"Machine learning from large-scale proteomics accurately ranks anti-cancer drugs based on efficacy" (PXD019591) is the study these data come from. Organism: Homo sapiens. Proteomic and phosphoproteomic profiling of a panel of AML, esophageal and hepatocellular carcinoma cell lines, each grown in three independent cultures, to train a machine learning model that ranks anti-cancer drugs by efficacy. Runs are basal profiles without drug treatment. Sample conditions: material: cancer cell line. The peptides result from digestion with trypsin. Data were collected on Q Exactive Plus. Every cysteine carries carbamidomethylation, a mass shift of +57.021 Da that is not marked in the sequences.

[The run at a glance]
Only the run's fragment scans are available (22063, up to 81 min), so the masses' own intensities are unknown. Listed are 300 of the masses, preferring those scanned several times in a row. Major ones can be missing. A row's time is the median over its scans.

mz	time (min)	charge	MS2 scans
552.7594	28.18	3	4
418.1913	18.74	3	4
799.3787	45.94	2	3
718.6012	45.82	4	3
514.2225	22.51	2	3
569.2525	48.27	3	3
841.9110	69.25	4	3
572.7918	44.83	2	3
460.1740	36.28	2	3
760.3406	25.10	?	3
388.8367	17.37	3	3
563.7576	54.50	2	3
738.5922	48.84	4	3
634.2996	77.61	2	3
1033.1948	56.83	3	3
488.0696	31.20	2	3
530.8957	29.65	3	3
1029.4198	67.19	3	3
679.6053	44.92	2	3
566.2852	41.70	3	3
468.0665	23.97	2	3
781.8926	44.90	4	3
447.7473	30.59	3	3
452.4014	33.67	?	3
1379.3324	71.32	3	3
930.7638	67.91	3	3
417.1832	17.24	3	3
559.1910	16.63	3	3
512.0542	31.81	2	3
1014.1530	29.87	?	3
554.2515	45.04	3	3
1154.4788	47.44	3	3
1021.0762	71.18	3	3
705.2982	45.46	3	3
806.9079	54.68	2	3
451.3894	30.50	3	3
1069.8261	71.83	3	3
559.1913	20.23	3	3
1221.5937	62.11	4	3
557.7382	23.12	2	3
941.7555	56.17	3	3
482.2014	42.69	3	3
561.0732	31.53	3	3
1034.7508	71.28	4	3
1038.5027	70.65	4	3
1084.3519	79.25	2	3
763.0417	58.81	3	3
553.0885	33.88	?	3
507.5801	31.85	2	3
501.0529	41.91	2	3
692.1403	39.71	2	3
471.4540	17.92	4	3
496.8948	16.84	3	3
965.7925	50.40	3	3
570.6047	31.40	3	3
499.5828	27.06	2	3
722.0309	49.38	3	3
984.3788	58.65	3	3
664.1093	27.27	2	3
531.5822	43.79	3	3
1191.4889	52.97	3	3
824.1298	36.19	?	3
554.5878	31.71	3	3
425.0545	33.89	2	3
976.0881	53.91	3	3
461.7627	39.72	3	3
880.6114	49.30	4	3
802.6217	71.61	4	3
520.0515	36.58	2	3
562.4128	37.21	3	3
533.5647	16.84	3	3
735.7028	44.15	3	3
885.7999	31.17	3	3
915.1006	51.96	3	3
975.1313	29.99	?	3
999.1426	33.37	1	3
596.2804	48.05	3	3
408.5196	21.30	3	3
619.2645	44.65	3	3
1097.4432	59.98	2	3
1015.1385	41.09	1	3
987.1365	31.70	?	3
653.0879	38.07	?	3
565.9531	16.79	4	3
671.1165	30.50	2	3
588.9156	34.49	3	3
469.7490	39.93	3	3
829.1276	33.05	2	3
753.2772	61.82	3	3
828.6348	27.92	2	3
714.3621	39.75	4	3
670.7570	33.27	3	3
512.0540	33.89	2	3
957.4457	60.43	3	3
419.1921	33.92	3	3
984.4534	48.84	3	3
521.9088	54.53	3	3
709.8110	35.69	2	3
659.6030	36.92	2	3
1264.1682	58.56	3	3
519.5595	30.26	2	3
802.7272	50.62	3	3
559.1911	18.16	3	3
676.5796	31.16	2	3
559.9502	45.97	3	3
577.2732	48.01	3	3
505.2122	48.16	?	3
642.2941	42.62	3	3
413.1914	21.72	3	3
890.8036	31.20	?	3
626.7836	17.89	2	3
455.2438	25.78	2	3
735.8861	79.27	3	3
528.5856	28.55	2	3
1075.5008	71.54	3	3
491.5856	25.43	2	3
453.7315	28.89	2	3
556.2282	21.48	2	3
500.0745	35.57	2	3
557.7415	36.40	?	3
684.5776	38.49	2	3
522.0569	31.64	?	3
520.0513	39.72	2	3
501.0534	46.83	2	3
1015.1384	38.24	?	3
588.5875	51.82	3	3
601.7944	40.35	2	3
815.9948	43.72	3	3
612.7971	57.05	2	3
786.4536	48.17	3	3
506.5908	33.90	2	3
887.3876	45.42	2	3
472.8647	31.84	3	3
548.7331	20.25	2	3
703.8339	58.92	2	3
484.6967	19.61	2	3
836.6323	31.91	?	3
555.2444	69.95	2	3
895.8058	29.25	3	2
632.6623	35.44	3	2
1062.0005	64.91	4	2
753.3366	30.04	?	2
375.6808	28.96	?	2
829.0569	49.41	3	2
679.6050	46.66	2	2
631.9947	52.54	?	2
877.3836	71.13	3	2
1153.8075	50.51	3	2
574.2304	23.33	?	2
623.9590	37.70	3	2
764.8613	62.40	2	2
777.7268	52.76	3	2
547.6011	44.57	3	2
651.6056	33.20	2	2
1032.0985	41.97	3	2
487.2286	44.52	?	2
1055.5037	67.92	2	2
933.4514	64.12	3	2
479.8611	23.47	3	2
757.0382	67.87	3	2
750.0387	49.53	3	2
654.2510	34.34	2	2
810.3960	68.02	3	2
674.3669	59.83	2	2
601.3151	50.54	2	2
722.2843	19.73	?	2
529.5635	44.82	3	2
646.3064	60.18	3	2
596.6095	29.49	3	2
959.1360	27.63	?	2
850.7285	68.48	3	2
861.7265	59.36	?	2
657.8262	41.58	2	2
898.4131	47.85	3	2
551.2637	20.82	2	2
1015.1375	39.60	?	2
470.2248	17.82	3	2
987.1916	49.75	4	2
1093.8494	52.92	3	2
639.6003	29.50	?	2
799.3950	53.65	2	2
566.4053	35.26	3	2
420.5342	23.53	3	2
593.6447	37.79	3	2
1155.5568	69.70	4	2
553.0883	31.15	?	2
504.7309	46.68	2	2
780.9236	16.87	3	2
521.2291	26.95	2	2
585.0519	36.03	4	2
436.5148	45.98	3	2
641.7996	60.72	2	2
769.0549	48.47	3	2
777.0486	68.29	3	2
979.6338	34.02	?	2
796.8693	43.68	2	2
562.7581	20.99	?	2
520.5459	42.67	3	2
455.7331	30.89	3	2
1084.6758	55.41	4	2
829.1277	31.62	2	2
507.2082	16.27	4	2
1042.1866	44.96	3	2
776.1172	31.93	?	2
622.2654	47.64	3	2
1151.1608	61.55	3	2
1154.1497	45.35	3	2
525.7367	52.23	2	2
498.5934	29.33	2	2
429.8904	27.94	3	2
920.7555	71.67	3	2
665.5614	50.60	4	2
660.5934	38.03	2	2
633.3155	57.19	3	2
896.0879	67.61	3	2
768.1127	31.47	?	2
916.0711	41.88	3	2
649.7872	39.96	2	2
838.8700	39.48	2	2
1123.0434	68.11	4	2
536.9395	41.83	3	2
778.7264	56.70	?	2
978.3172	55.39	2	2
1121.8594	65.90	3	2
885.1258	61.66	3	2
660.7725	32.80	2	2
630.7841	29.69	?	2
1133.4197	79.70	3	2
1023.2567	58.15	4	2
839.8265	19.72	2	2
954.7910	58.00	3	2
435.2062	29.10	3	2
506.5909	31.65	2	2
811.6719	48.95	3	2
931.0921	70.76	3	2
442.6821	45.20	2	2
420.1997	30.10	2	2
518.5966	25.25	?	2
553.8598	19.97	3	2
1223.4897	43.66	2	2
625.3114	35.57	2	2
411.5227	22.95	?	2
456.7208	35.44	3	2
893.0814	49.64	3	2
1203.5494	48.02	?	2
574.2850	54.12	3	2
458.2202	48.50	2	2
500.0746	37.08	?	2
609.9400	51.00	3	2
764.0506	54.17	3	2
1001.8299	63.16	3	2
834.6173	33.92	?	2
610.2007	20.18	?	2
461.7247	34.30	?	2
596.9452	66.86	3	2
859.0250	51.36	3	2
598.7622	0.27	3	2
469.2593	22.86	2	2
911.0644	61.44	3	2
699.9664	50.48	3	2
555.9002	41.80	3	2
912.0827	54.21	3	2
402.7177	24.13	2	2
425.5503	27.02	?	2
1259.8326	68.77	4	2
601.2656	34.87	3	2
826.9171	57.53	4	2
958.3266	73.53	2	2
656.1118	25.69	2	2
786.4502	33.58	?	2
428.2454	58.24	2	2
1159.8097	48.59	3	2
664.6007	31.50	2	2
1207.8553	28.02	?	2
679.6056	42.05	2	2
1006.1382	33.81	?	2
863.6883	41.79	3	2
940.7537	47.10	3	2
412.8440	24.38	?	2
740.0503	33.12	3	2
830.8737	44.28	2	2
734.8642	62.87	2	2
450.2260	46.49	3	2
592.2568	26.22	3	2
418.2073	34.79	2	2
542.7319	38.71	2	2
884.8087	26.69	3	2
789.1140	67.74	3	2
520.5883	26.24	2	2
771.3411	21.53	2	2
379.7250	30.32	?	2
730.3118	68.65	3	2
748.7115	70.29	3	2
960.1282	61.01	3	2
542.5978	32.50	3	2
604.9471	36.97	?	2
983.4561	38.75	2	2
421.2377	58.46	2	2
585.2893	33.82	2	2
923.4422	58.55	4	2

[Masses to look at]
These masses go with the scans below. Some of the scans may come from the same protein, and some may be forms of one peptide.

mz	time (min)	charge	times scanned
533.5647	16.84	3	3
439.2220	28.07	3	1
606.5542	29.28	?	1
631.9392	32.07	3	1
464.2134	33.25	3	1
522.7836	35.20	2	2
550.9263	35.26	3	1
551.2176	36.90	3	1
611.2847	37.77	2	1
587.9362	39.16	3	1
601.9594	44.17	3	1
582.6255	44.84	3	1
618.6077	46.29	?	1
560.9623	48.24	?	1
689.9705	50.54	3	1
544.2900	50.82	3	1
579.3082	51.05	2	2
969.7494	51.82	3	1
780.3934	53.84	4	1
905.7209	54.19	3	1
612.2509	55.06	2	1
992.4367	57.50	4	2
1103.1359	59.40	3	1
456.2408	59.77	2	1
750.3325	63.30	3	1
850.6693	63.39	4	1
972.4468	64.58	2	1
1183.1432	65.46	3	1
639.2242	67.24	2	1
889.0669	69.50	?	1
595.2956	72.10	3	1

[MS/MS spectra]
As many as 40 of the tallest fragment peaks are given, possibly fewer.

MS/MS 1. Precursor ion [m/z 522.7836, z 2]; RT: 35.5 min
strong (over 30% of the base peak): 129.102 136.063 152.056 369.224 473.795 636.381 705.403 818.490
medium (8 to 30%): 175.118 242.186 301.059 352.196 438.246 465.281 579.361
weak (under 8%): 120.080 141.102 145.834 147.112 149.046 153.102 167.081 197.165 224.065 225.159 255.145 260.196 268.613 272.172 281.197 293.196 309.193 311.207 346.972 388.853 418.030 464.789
Fragment ions:
mz,ion
175.118,y1
272.172,y2
369.224,y3
579.361,y5
636.381,y6
242.186,b2
255.145,y2-NH3
352.196,y3-NH3
705.403,y7-H3PO4
818.490,y8-H3PO4
225.159,b2-NH3
311.207,b3-H3PO4
465.281,b5-H3PO4
473.795,prec-H3PO4++
Candidate: KLS[+79.9663]GPLPPR - 0.99

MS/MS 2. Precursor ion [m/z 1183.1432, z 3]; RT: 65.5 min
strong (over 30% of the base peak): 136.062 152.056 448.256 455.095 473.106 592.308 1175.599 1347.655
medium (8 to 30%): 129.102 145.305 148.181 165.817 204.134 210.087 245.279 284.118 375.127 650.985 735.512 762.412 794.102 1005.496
Fragment ions:
mz,ion
204.134,y2
448.256,y4
592.308,y6
762.412,y8
1005.496,y10
1175.599,y12
1347.655,y14
129.102,y1-H2O
Candidate: ASS[+79.9663]TGTESS[+79.9663]DDFEERDPDLGDGLENGLGSPFGK via the M+1 peak - 0.05; or AS[+79.9663]STGTESS[+79.9663]DDFEERDPDLGDGLENGLGSPFGK via the M+1 peak - 0.05; or ASS[+79.9663]TGTES[+79.9663]SDDFEERDPDLGDGLENGLGSPFGK via the M+1 peak - 0.05; or AS[+79.9663]STGTES[+79.9663]SDDFEERDPDLGDGLENGLGSPFGK via the M+1 peak - 0.05; or other - 0.80
The doubt is over which residue is modified.

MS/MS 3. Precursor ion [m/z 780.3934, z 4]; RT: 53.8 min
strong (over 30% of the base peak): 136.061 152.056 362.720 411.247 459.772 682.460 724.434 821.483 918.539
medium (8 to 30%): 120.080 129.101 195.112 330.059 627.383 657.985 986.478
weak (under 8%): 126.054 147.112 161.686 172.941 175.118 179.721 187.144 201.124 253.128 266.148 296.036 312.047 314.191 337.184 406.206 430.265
Fragment ions:
mz,ion
147.112,y1
627.383,y7
314.191,y7++
724.434,y8
362.720,y8++
821.483,y9
411.247,y9++
918.539,y10
459.772,y10++
129.101,y1-H2O
195.112,int. PP
201.124,int. SL
266.148,int. PPA
337.184,int. PPAA
Candidate: NS[+79.9663]PGLGSLVSPHGPHM[+15.9949]PPAASIPPPPGLGGVK - 0.25; or NSPGLGSLVS[+79.9663]PHGPHM[+15.9949]PPAASIPPPPGLGGVK - 0.25; or NSPGLGS[+79.9663]LVSPHGPHM[+15.9949]PPAASIPPPPGLGGVK - 0.05; or other - 0.45
The doubt is over which residue is modified.

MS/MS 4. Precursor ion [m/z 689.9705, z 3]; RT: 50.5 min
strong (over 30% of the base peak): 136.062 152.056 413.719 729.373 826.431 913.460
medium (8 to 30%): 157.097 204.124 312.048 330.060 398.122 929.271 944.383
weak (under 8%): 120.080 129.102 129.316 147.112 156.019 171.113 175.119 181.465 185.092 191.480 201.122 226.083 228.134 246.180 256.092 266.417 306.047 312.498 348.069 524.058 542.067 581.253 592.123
Fragment ions:
mz,ion
147.112,y1
246.180,y2
729.373,y6
826.431,y7
413.719,y7++
913.460,y8
929.271,b8
129.102,y1-H2O
944.383,b9-H3PO4
581.253,int. PPQEE
Candidate: T[+79.9663]ESGEETDLISPPQEEVK - 0.45; or TES[+79.9663]GEETDLISPPQEEVK - 0.30; or TESGEET[+79.9663]DLISPPQEEVK - 0.10
The doubt is over which residue is modified.

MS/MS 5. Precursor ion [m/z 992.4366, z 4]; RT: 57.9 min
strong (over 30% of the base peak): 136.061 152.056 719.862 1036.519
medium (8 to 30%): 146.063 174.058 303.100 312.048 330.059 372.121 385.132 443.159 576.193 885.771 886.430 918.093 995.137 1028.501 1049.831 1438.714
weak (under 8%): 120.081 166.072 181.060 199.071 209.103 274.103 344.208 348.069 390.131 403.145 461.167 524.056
Fragment ions:
mz,ion
1036.519,y10
1438.714,y14
719.862,y14++
918.093,y25+++
174.058,b1
303.100,b2
390.131,b3
461.167,b4
576.193,b5
372.121,b3-H2O
443.159,b4-H2O
146.063,a1
209.103,int. HA
274.103,int. SAD
403.145,int. ESAD
120.081,Imm-F
Candidate: [+42.0106]-MESADFYEAEPRPPM[+15.9949]SSHLQS[+79.9663]PPHAPSSAAFGFPR - 0.40; or [+42.0106]-MESADFYEAEPRPPM[+15.9949]SS[+79.9663]HLQSPPHAPSSAAFGFPR - 0.05; or [+42.0106]-MESADFYEAEPRPPM[+15.9949]S[+79.9663]SHLQSPPHAPSSAAFGFPR - 0.05; or [+42.0106]-MESADFY[+79.9663]EAEPRPPM[+15.9949]SSHLQSPPHAPSSAAFGFPR - 0.05; or other - 0.45
The doubt is over which residue is modified.

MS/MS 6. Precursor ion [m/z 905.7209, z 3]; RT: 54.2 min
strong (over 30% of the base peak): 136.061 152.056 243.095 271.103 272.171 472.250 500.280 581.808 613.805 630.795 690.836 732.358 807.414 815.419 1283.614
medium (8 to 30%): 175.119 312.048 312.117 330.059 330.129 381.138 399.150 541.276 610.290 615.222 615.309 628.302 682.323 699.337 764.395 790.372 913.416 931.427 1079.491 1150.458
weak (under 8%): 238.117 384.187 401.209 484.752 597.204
Fragment ions:
mz,ion
175.119,y1
272.171,y2
401.209,y3
500.280,y4
615.309,y5
815.419,y7
472.250,y8++
613.805,y11++
1283.614,y12
690.836,y13++
682.323,y13-NH3++
732.358,y14-H3PO4++
271.103,b3-H3PO4
384.187,b4-H3PO4
Candidate: S[+79.9663]NSIDGSNVTVT[+79.9663]PGPGEQTVDVEPR - 0.40; or SNSIDGS[+79.9663]NVTVT[+79.9663]PGPGEQTVDVEPR - 0.20; or SNS[+79.9663]IDGSNVTVT[+79.9663]PGPGEQTVDVEPR - 0.15; or SNSIDGSNVT[+79.9663]VT[+79.9663]PGPGEQTVDVEPR - 0.10
The doubt is over which residue is modified.

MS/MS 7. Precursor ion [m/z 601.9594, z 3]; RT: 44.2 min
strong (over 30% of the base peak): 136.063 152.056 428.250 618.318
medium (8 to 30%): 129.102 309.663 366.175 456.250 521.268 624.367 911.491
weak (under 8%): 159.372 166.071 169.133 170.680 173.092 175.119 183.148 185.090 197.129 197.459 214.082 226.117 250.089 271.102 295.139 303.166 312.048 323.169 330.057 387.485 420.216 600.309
Fragment ions:
mz,ion
175.119,y1
420.216,y4
521.268,y5
618.318,y6
309.663,y6++
911.491,y9
456.250,y9++
600.309,y6-H2O
214.082,b3-H2O
Candidate: SSGVVPQS[+79.9663]APPVPTASSR - 0.50; or S[+79.9663]SGVVPQSAPPVPTASSR - 0.25; or SS[+79.9663]GVVPQSAPPVPTASSR - 0.20
The doubt is over which residue is modified.

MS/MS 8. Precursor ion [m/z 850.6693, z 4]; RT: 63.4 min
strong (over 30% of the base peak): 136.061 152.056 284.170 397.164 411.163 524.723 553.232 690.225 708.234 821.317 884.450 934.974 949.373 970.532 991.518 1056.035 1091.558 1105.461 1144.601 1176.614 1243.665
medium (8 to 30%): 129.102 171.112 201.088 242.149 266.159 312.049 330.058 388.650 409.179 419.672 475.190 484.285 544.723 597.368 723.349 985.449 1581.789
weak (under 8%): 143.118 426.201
Fragment ions:
mz,ion
284.170,y2
484.285,y4
597.368,y5
970.532,y8
1144.601,y10
1243.665,y11
1581.789,y14
884.450,y16++
934.974,y17++
991.518,y18++
1056.035,y19++
1091.558,y20++
1176.614,y22++
708.234,b6
821.317,b7
411.163,b7++
949.373,b8
475.190,b8++
524.723,b9++
1105.461,b10
553.232,b10++
129.102,y1-H2O
266.159,y2-H2O
409.179,b4-H3PO4
690.225,b6-H2O
426.201,b8-H3PO4++
544.723,b10-NH3++
143.118,int. GL-CO
171.112,int. GL
201.088,int. AE
242.149,int. IQ
Candidate: HT[+79.9663]STSNIQVGLAELTSVSNHVSSPFELSIHK - 0.50; or HTS[+79.9663]TSNIQVGLAELTSVSNHVSSPFELSIHK - 0.30; or HTST[+79.9663]SNIQVGLAELTSVSNHVSSPFELSIHK - 0.15; or HTSTS[+79.9663]NIQVGLAELTSVSNHVSSPFELSIHK - 0.05
The doubt is over which residue is modified.

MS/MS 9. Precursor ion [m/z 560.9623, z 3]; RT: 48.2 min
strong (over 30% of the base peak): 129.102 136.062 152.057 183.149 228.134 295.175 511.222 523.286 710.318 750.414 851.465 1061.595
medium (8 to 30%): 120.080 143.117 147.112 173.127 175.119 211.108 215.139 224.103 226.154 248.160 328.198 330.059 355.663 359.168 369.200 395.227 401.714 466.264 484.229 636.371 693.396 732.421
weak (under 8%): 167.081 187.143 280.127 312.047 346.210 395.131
Fragment ions:
mz,ion
147.112,y1
248.160,y2
395.227,y3
466.264,y4
523.286,y5
636.371,y6
693.396,y7
750.414,y8
851.465,y9
1061.595,y11
228.134,b2
395.131,b3
359.168,b6++
129.102,y1-H2O
211.108,b2-NH3
187.143,int. IT-CO
215.139,int. IT
226.154,int. PK
120.080,Imm-F
Candidate: VQS[+79.9663]PKPITGGLGAFTK - 0.99

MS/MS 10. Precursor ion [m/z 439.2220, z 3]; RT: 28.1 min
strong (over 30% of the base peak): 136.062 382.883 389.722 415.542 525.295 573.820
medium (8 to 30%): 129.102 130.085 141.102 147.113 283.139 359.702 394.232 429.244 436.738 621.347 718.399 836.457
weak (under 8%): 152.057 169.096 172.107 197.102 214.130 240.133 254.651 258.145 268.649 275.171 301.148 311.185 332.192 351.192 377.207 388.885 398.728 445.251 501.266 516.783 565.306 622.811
Fragment ions:
mz,ion
147.113,y1
275.171,y2
332.192,y3
429.244,y4
622.811,y11++
415.542,y11+++
169.096,b2
129.102,y1-H2O
130.085,y1-NH3
258.145,y2-NH3
836.457,y8-H3PO4
525.295,y10-H3PO4++
573.820,y11-H3PO4++
141.102,a2
283.139,int. PGQ
Candidate: APGRPQLS[+79.9663]PGQK - 0.99

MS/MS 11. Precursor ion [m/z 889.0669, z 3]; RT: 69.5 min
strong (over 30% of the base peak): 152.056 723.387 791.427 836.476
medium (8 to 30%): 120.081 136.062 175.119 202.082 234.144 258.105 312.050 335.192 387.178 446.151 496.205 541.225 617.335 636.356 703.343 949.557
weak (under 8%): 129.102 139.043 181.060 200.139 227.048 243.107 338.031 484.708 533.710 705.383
Fragment ions:
mz,ion
234.144,y2
335.192,y3
636.356,y6
723.387,y7
836.476,y8
949.557,y9
446.151,b4
129.102,y1-H2O
705.383,y7-H2O
541.225,b5-H2O
202.082,int. SN
243.107,int. NQ
120.081,Imm-F
Candidate: EDSNILS[+79.9663]FDSDGNQNILSSTLTSK - 0.45; or EDSNILSFDS[+79.9663]DGNQNILSSTLTSK - 0.30; or EDS[+79.9663]NILSFDSDGNQNILSSTLTSK - 0.15
The doubt is over which residue is modified.

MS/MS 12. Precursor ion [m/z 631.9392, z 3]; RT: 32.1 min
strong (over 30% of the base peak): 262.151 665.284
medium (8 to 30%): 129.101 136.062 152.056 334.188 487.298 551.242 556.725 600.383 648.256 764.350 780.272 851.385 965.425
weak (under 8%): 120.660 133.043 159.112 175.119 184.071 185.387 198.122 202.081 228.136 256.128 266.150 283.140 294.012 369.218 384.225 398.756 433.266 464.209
Fragment ions:
mz,ion
175.119,y1
262.151,y2
464.209,y4
551.242,y5
665.284,y6
764.350,y7
851.385,y8
965.425,y9
648.256,y6-NH3
198.122,b2-H3PO4
384.225,b4-H3PO4
556.725,b10-H2O++
184.071,int. NS-H2O
202.081,int. NS
228.136,int. LN
133.043,Imm-C(cam)
Candidate: KS[+79.9663]SVCSSLNSVNSSDSR - 0.40; or KSS[+79.9663]VCSSLNSVNSSDSR - 0.25; or KSSVCS[+79.9663]SLNSVNSSDSR - 0.20; or KSSVCSS[+79.9663]LNSVNSSDSR - 0.15
The doubt is over which residue is modified.

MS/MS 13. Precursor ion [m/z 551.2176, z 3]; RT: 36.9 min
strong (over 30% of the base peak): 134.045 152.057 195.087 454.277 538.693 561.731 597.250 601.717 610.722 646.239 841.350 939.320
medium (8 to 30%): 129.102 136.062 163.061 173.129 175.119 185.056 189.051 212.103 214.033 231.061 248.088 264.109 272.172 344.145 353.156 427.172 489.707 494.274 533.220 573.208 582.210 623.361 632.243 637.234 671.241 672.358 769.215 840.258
Fragment ions:
mz,ion
134.045,y1
248.088,y2
195.087,b2
769.215,b6
840.258,b7
939.320,b8
538.693,b9++
582.210,b10++
610.722,b11++
646.239,b12++
231.061,y2-NH3
344.145,y3-NH3
264.109,b3-H3PO4
427.172,b4-H3PO4
671.241,b6-H3PO4
841.350,b8-H3PO4
489.707,b9-H3PO4++
533.220,b10-H3PO4++
573.208,b10-H2O++
561.731,b11-H3PO4++
601.717,b11-H2O++
597.250,b12-H3PO4++
637.234,b12-H2O++
353.156,int. HSGA
Candidate: HGS[+79.9663]YEDAVHSGALND - 0.99

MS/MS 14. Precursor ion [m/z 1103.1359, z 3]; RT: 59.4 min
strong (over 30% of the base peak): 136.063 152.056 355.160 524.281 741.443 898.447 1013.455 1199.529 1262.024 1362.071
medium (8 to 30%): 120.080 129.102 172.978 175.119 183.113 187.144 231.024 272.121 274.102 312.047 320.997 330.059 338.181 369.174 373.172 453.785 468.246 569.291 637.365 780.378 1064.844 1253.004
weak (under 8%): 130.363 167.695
Fragment ions:
mz,ion
175.119,y1
338.181,y2
524.281,y4
637.365,y5
898.447,y7
1013.455,y8
1199.529,y10
272.121,b3
373.172,b4
355.160,b4-H2O
468.246,b5-H2O
569.291,b6-H2O
129.102,a2
274.102,int. GDT
Candidate: VGDTITVAAWNHSAS[+79.9663]MEEEGEDCTLSVYR - 0.45; or VGDTITVAAWNHS[+79.9663]ASMEEEGEDCTLSVYR - 0.40; or VGDTIT[+79.9663]VAAWNHSASMEEEGEDCTLSVYR - 0.05
The doubt is over which residue is modified.

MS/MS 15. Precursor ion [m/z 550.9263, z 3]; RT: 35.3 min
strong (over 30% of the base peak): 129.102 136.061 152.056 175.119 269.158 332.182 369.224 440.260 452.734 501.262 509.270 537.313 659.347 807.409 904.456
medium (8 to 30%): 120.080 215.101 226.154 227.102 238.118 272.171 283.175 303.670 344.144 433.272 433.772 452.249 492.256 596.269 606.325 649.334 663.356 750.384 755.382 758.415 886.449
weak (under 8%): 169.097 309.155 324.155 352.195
Fragment ions: no assignments
Candidate: unassigned

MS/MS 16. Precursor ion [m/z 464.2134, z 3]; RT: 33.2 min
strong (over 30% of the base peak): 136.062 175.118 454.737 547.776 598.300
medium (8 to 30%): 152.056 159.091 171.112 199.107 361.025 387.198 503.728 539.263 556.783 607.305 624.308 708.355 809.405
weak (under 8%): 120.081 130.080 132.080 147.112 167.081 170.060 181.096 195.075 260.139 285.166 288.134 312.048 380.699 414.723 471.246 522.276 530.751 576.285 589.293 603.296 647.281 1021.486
Fragment ions:
mz,ion
175.118,y1
387.198,y3
503.728,y9++
199.107,b2
624.308,y6-H3PO4
454.737,y9-H3PO4++
547.776,y10-H3PO4++
598.300,y11-H3PO4++
181.096,b2-H2O
171.112,a2
260.139,int. TW-CO
285.166,int. GAR
288.134,int. TW
471.246,int. WGAR
159.091,Imm-W
Candidate: PTWGARPAS[+79.9663]PDR - 0.99

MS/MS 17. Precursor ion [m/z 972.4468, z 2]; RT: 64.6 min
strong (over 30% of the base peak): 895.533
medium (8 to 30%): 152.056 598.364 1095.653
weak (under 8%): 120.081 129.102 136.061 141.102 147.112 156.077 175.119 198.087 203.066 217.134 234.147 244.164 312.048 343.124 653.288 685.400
Fragment ions:
mz,ion
175.119,y1
598.364,y5
685.400,y6
895.533,y8
1095.653,y10
203.066,b2
Candidate: SDS[+79.9663]QAS[+79.9663]LTVPLSPQVVR - 0.75; or S[+79.9663]DSQAS[+79.9663]LTVPLSPQVVR - 0.05; or other - 0.20
The doubt is over which residue is modified.

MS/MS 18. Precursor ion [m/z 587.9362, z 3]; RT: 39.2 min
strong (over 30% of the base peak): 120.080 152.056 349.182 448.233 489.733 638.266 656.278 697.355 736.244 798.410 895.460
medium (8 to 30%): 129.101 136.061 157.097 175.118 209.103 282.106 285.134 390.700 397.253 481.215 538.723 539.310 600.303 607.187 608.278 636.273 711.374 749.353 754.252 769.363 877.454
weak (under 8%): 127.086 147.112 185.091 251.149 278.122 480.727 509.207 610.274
Fragment ions:
mz,ion
147.112,y1
397.253,y3
711.374,y6
798.410,y7
895.460,y8
448.233,y8++
209.103,b2
607.187,b6
754.252,b7
129.101,y1-H2O
390.700,y7-H2O++
877.454,y8-H2O
278.122,b3-H3PO4
509.207,b6-H3PO4
656.278,b7-H3PO4
736.244,b7-H2O
769.363,b8-H3PO4
157.097,int. PS-CO
185.091,int. PS
251.149,int. HL
636.273,int. PSANEH
120.080,Imm-F
Candidate: HAS[+79.9663]SGSFLPSANEHLK - 0.60; or HASS[+79.9663]GSFLPSANEHLK - 0.30; or HASSGS[+79.9663]FLPSANEHLK - 0.10
The doubt is over which residue is modified.

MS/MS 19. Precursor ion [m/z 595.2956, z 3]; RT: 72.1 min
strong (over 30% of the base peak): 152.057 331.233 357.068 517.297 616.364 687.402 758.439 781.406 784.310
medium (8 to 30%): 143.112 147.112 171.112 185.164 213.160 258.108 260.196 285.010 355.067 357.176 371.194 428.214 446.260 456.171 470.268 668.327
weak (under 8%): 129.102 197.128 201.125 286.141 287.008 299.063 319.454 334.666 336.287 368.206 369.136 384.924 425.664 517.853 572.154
Fragment ions:
mz,ion
147.112,y1
260.196,y2
331.233,y3
446.260,y4
517.297,y5
616.364,y6
687.402,y7
758.439,y8
213.160,b2
784.310,b7
129.102,y1-H2O
185.164,a2
171.112,int. AV
258.108,int. ADA
286.141,int. VAD
357.176,int. AVAD
371.194,int. EAAV
Candidate: VLS[+79.9663]TSTDLEAAVADALK - 0.40; or VLSTS[+79.9663]TDLEAAVADALK - 0.30; or VLST[+79.9663]STDLEAAVADALK - 0.20; or VLSTST[+79.9663]DLEAAVADALK - 0.10
The doubt is over which residue is modified.

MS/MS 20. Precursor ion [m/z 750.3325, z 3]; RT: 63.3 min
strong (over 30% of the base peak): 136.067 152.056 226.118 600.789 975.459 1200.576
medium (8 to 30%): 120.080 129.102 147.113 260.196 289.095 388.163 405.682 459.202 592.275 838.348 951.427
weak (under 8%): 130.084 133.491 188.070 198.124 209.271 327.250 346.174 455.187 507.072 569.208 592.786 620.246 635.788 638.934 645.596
Fragment ions:
mz,ion
147.113,y1
260.196,y2
975.459,y8
1200.576,y10
600.789,y10++
289.095,b2
388.163,b3
459.202,b4
129.102,y1-H2O
130.084,y1-NH3
592.275,y10-NH3++
838.348,b7-H3PO4
951.427,b8-H3PO4
198.124,int. PQ-CO
226.118,int. PQ
455.187,int. PQND
120.080,Imm-F
Candidate: CQVAFS[+79.9663]YLPQNDDELELK - 0.90

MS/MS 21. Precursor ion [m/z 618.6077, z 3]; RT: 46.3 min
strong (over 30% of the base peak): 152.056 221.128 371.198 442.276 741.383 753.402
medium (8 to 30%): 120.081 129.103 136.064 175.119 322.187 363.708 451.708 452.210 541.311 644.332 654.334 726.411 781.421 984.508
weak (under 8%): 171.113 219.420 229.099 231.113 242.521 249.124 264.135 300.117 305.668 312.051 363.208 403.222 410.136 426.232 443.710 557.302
Fragment ions:
mz,ion
175.119,y1
442.276,y4
557.302,y5
644.332,y6
741.383,y7
371.198,y7++
984.508,y10
249.124,b2
231.113,b2-H2O
221.128,a2
171.113,int. LG
300.117,int. PSD
120.081,Imm-F
Candidate: TFS[+79.9663]DTTHGSVPSDPLGR - 0.40; or TFSDT[+79.9663]THGSVPSDPLGR - 0.20; or TFSDTT[+79.9663]HGSVPSDPLGR - 0.15; or T[+79.9663]FSDTTHGSVPSDPLGR - 0.10
The doubt is over which residue is modified.

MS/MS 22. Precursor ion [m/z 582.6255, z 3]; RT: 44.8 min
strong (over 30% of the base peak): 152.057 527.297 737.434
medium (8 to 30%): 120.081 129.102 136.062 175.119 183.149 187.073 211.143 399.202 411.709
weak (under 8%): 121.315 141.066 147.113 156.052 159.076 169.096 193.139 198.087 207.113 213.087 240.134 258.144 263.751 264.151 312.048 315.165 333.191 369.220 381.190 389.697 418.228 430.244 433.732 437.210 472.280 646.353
Fragment ions:
mz,ion
147.113,y1
333.191,y2
430.244,y3
527.297,y4
264.151,y4++
737.434,y6
369.220,y6++
129.102,y1-H2O
207.113,y3-NH3++
240.134,int. PAA
381.190,int. PPW
Candidate: SSTKPAAGGT[+79.9663]APLPPWK - 0.30; or S[+79.9663]STKPAAGGTAPLPPWK - 0.20; or SS[+79.9663]TKPAAGGTAPLPPWK - 0.20; or SST[+79.9663]KPAAGGTAPLPPWK - 0.15
The doubt is over which residue is modified.

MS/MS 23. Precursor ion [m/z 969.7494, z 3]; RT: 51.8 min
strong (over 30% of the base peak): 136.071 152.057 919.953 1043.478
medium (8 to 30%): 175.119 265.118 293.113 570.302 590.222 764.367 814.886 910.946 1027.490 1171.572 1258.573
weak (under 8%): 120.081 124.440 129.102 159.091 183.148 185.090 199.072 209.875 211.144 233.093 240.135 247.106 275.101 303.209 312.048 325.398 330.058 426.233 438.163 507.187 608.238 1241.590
Fragment ions:
mz,ion
175.119,y1
570.302,y4
1043.478,y9
1171.572,y10
764.367,y14++
814.886,y15++
919.953,y17++
293.113,b2
910.946,y17-H2O++
275.101,b2-H2O
438.163,b3-H2O
265.118,a2
183.148,int. PL-CO
185.090,int. PS
211.144,int. PL
426.233,int. PLTN
120.081,Imm-F
Candidate: EYYS[+79.9663]TESEPLTNGGQKPSSSDTFFR - 0.35; or EYYSTES[+79.9663]EPLTNGGQKPSSSDTFFR - 0.30; or EYYST[+79.9663]ESEPLTNGGQKPSSSDTFFR - 0.20; or other - 0.15
The doubt is over which residue is modified.

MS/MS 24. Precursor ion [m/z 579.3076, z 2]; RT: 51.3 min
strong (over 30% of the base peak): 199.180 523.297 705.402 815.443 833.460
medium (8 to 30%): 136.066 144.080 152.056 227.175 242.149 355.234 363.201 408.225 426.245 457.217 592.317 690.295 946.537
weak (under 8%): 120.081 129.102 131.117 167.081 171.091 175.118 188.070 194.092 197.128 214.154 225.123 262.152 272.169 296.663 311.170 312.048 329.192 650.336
Fragment ions:
mz,ion
175.118,y1
272.169,y2
329.192,y3
426.245,y4
523.297,y5
262.152,y5++
690.295,y6
227.175,b2
355.234,b3
592.317,y6-H3PO4
296.663,y6-H3PO4++
705.402,y7-H3PO4
833.460,y8-H3PO4
457.217,y8-H2O++
946.537,y9-H3PO4
199.180,a2
214.154,int. LQ-CO
242.149,int. LQ
Candidate: ILQLS[+79.9663]PPGPR - 0.99

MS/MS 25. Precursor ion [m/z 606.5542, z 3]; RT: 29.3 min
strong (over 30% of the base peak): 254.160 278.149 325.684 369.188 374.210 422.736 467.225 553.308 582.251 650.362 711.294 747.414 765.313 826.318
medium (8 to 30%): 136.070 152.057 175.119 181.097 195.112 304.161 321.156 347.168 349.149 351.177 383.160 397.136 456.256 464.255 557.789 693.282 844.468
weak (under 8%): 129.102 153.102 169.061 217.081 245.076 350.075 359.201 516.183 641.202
Fragment ions:
mz,ion
175.119,y1
304.161,y2
467.225,y3
582.251,y4
711.294,y5
826.318,y6
254.160,b2
369.188,b3
693.282,y5-H2O
351.177,b3-H2O
765.313,b7-H3PO4
383.160,b7-H3PO4++
Candidate: RPDPDS[+79.9663]DEDEDYER - 0.99

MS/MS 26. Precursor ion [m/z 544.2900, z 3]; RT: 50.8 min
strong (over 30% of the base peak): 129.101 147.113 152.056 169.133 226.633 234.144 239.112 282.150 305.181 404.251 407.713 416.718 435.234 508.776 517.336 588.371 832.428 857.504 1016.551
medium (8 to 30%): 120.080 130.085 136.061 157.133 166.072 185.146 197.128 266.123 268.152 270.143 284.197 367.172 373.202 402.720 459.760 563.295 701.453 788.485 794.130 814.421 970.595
Fragment ions:
mz,ion
147.113,y1
234.144,y2
305.181,y3
404.251,y4
517.336,y5
588.371,y6
701.453,y7
788.485,y8
197.128,b2
435.234,b4
563.295,b5
282.150,b5++
129.101,y1-H2O
130.085,y1-NH3
857.504,y9-H3PO4
970.595,y10-H3PO4
373.202,b7-H3PO4++
832.428,b8-H3PO4
416.718,b8-H3PO4++
1016.551,b10-H3PO4
508.776,b10-H3PO4++
169.133,a2
239.112,int. TH
266.123,int. HQ
284.197,int. ALV
367.172,int. THQ
Candidate: PVTHQLS[+79.9663]SLALVASK - 0.98

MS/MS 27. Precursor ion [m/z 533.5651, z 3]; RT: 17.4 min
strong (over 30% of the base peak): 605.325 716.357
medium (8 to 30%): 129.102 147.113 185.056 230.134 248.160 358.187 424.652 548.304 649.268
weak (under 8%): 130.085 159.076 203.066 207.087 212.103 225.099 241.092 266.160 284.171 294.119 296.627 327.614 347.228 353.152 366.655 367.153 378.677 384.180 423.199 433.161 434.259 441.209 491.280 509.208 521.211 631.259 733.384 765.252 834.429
Fragment ions:
mz,ion
147.113,y1
248.160,y2
347.228,y3
434.259,y4
491.280,y5
548.304,y6
605.325,y7
733.384,y8
834.429,y9
159.076,b2
765.252,b7
129.102,y1-H2O
130.085,y1-NH3
716.357,y8-NH3
358.187,y8-H2O++
424.652,b8-H2O++
207.087,int. SH-H2O
225.099,int. SH
Candidate: ASSHS[+79.9663]SQTQGGGSVTK - 0.40; or ASS[+79.9663]HSSQTQGGGSVTK - 0.25; or ASSHSS[+79.9663]QTQGGGSVTK - 0.25; or AS[+79.9663]SHSSQTQGGGSVTK - 0.05
The doubt is over which residue is modified.

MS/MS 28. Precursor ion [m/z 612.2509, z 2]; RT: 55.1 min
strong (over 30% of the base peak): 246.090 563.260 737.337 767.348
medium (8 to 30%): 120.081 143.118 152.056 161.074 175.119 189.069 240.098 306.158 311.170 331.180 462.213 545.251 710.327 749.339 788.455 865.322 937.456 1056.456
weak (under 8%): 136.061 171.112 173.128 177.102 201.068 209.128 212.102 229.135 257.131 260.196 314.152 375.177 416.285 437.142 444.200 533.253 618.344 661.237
Fragment ions:
mz,ion
175.119,y1
306.158,y2
661.237,y5
865.322,y7
189.069,b2
246.090,b3
563.260,b6
375.177,y3-H3PO4
462.213,y4-H3PO4
710.327,y6-H3PO4
767.348,y7-H3PO4
937.456,y9-H3PO4
545.251,b6-H2O
161.074,a2
143.118,int. GL-CO
171.112,int. GL
120.081,Imm-F
Candidate: GMGLGFTSS[+79.9663]MR - 0.90; or GMGLGFTS[+79.9663]SMR - 0.05
The doubt is over which residue is modified.

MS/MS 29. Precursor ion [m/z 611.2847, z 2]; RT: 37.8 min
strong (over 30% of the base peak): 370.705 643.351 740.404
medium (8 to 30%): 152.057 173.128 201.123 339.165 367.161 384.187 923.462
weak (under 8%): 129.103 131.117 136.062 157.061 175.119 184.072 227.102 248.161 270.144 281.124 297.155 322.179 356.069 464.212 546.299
Fragment ions:
mz,ion
175.119,y1
546.299,y5
643.351,y6
322.179,y6++
740.404,y7
370.705,y7++
201.123,b2
923.462,y9-H3PO4
270.144,b3-H3PO4
384.187,b4-H3PO4
173.128,a2
339.165,int. PPGS
Candidate: SIS[+79.9663]NPPGSNLR - 0.99

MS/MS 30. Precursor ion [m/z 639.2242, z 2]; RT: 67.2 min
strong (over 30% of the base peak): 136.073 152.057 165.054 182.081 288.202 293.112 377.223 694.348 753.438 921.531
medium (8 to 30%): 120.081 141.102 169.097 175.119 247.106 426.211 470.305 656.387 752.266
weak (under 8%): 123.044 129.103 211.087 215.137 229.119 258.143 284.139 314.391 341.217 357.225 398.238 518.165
Fragment ions: no assignments
Candidate: no reliable match

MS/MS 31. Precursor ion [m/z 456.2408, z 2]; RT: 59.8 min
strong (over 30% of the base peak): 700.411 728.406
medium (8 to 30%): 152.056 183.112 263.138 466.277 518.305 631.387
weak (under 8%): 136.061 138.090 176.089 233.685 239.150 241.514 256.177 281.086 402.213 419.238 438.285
Fragment ions:
mz,ion
263.138,y2
419.238,y3
518.305,y4
631.387,y5
281.086,b2
402.213,y3-NH3
700.411,y6-H3PO4
183.112,b2-H3PO4
256.177,int. VR
Candidate: IS[+79.9663]IVRPF - 0.99

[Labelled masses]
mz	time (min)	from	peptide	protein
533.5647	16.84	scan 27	ASSHS[+79.9663]SQTQGGGSVTK (site uncertain)	LMNA
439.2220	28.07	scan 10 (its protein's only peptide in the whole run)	APGRPQLS[+79.9663]PGQK	NCF2 (rests on one peptide)
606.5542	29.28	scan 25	RPDPDS[+79.9663]DEDEDYER	RBM17
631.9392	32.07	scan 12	KS[+79.9663]SVCSSLNSVNSSDSR (site uncertain)	MTSS1
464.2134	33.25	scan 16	PTWGARPAS[+79.9663]PDR	KHNYN
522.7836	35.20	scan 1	KLS[+79.9663]GPLPPR	GMIP
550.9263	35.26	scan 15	no label	-
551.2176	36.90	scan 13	HGS[+79.9663]YEDAVHSGALND	TCP1
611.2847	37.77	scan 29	SIS[+79.9663]NPPGSNLR	WNK1
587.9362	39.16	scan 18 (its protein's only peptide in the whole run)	HAS[+79.9663]SGSFLPSANEHLK (site uncertain)	GLRX3 (rests on one peptide)
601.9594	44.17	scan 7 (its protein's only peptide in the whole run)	SSGVVPQS[+79.9663]APPVPTASSR (site uncertain)	ETV3 (rests on one peptide)
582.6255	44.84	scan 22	SSTKPAAGGT[+79.9663]APLPPWK (site uncertain)	ZYX
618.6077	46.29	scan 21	TFS[+79.9663]DTTHGSVPSDPLGR (site uncertain)	LUZP1
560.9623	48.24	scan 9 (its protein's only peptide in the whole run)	VQS[+79.9663]PKPITGGLGAFTK	YEATS2 (rests on one peptide)
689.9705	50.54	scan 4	T[+79.9663]ESGEETDLISPPQEEVK (site uncertain)	TGOLN2
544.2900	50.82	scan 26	PVTHQLS[+79.9663]SLALVASK	GMIP
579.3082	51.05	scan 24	ILQLS[+79.9663]PPGPR	FNBP4
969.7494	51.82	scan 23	EYYS[+79.9663]TESEPLTNGGQKPSSSDTFFR (site uncertain)	BLTP3B
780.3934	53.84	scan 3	NS[+79.9663]PGLGSLVSPHGPHM[+15.9949]PPAASIPPPPGLGGVK (only a guess)	RNF214, if the peptide is right
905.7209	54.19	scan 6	S[+79.9663]NSIDGSNVTVT[+79.9663]PGPGEQTVDVEPR (site uncertain)	TRERF1
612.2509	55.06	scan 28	GMGLGFTSS[+79.9663]MR (site uncertain)	RSRC2
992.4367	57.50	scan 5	[+42.0106]-MESADFYEAEPRPPM[+15.9949]SSHLQS[+79.9663]PPHAPSSAAFGFPR (only a guess)	CEBPA, if the peptide is right
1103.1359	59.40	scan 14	VGDTITVAAWNHSAS[+79.9663]MEEEGEDCTLSVYR (site uncertain)	LUZP1
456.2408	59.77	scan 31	IS[+79.9663]IVRPF	TACC1
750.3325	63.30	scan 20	CQVAFS[+79.9663]YLPQNDDELELK	SH3KBP1
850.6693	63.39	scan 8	HT[+79.9663]STSNIQVGLAELTSVSNHVSSPFELSIHK (site uncertain)	LUZP1
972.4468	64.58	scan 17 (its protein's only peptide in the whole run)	SDS[+79.9663]QAS[+79.9663]LTVPLSPQVVR (uncertain)	SMCR8, if the peptide is right (rests on one peptide)
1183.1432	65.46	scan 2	ASS[+79.9663]TGTESS[+79.9663]DDFEERDPDLGDGLENGLGSPFGK via the M+1 peak (only a guess)	GMIP, if the peptide is right
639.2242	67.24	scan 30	no label	-
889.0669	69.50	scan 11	EDSNILS[+79.9663]FDSDGNQNILSSTLTSK (site uncertain)	BLTP3B
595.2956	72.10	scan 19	VLS[+79.9663]TSTDLEAAVADALK (site uncertain)	CLASP1

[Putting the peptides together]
- Scans 1 and 26: 2 peptides of GEM-interacting protein (GMIP, Q9P107). These scans cover residues 383-391 and 879-893 of its 970 residues. Scan 2 may belong here too.
- Scans 8, 14 and 21: 3 peptides of Leucine zipper protein 1 (LUZP1, Q86V48). These scans cover residues 510-526, 818-848 and 1009-1037 of its 1076 residues.
- Scans 11 and 23: 2 peptides of Bridge-like lipid transfer protein family member 3B (BLTP3B, A0JNW5). These scans cover residues 771-795 and 1015-1038 of its 1464 residues.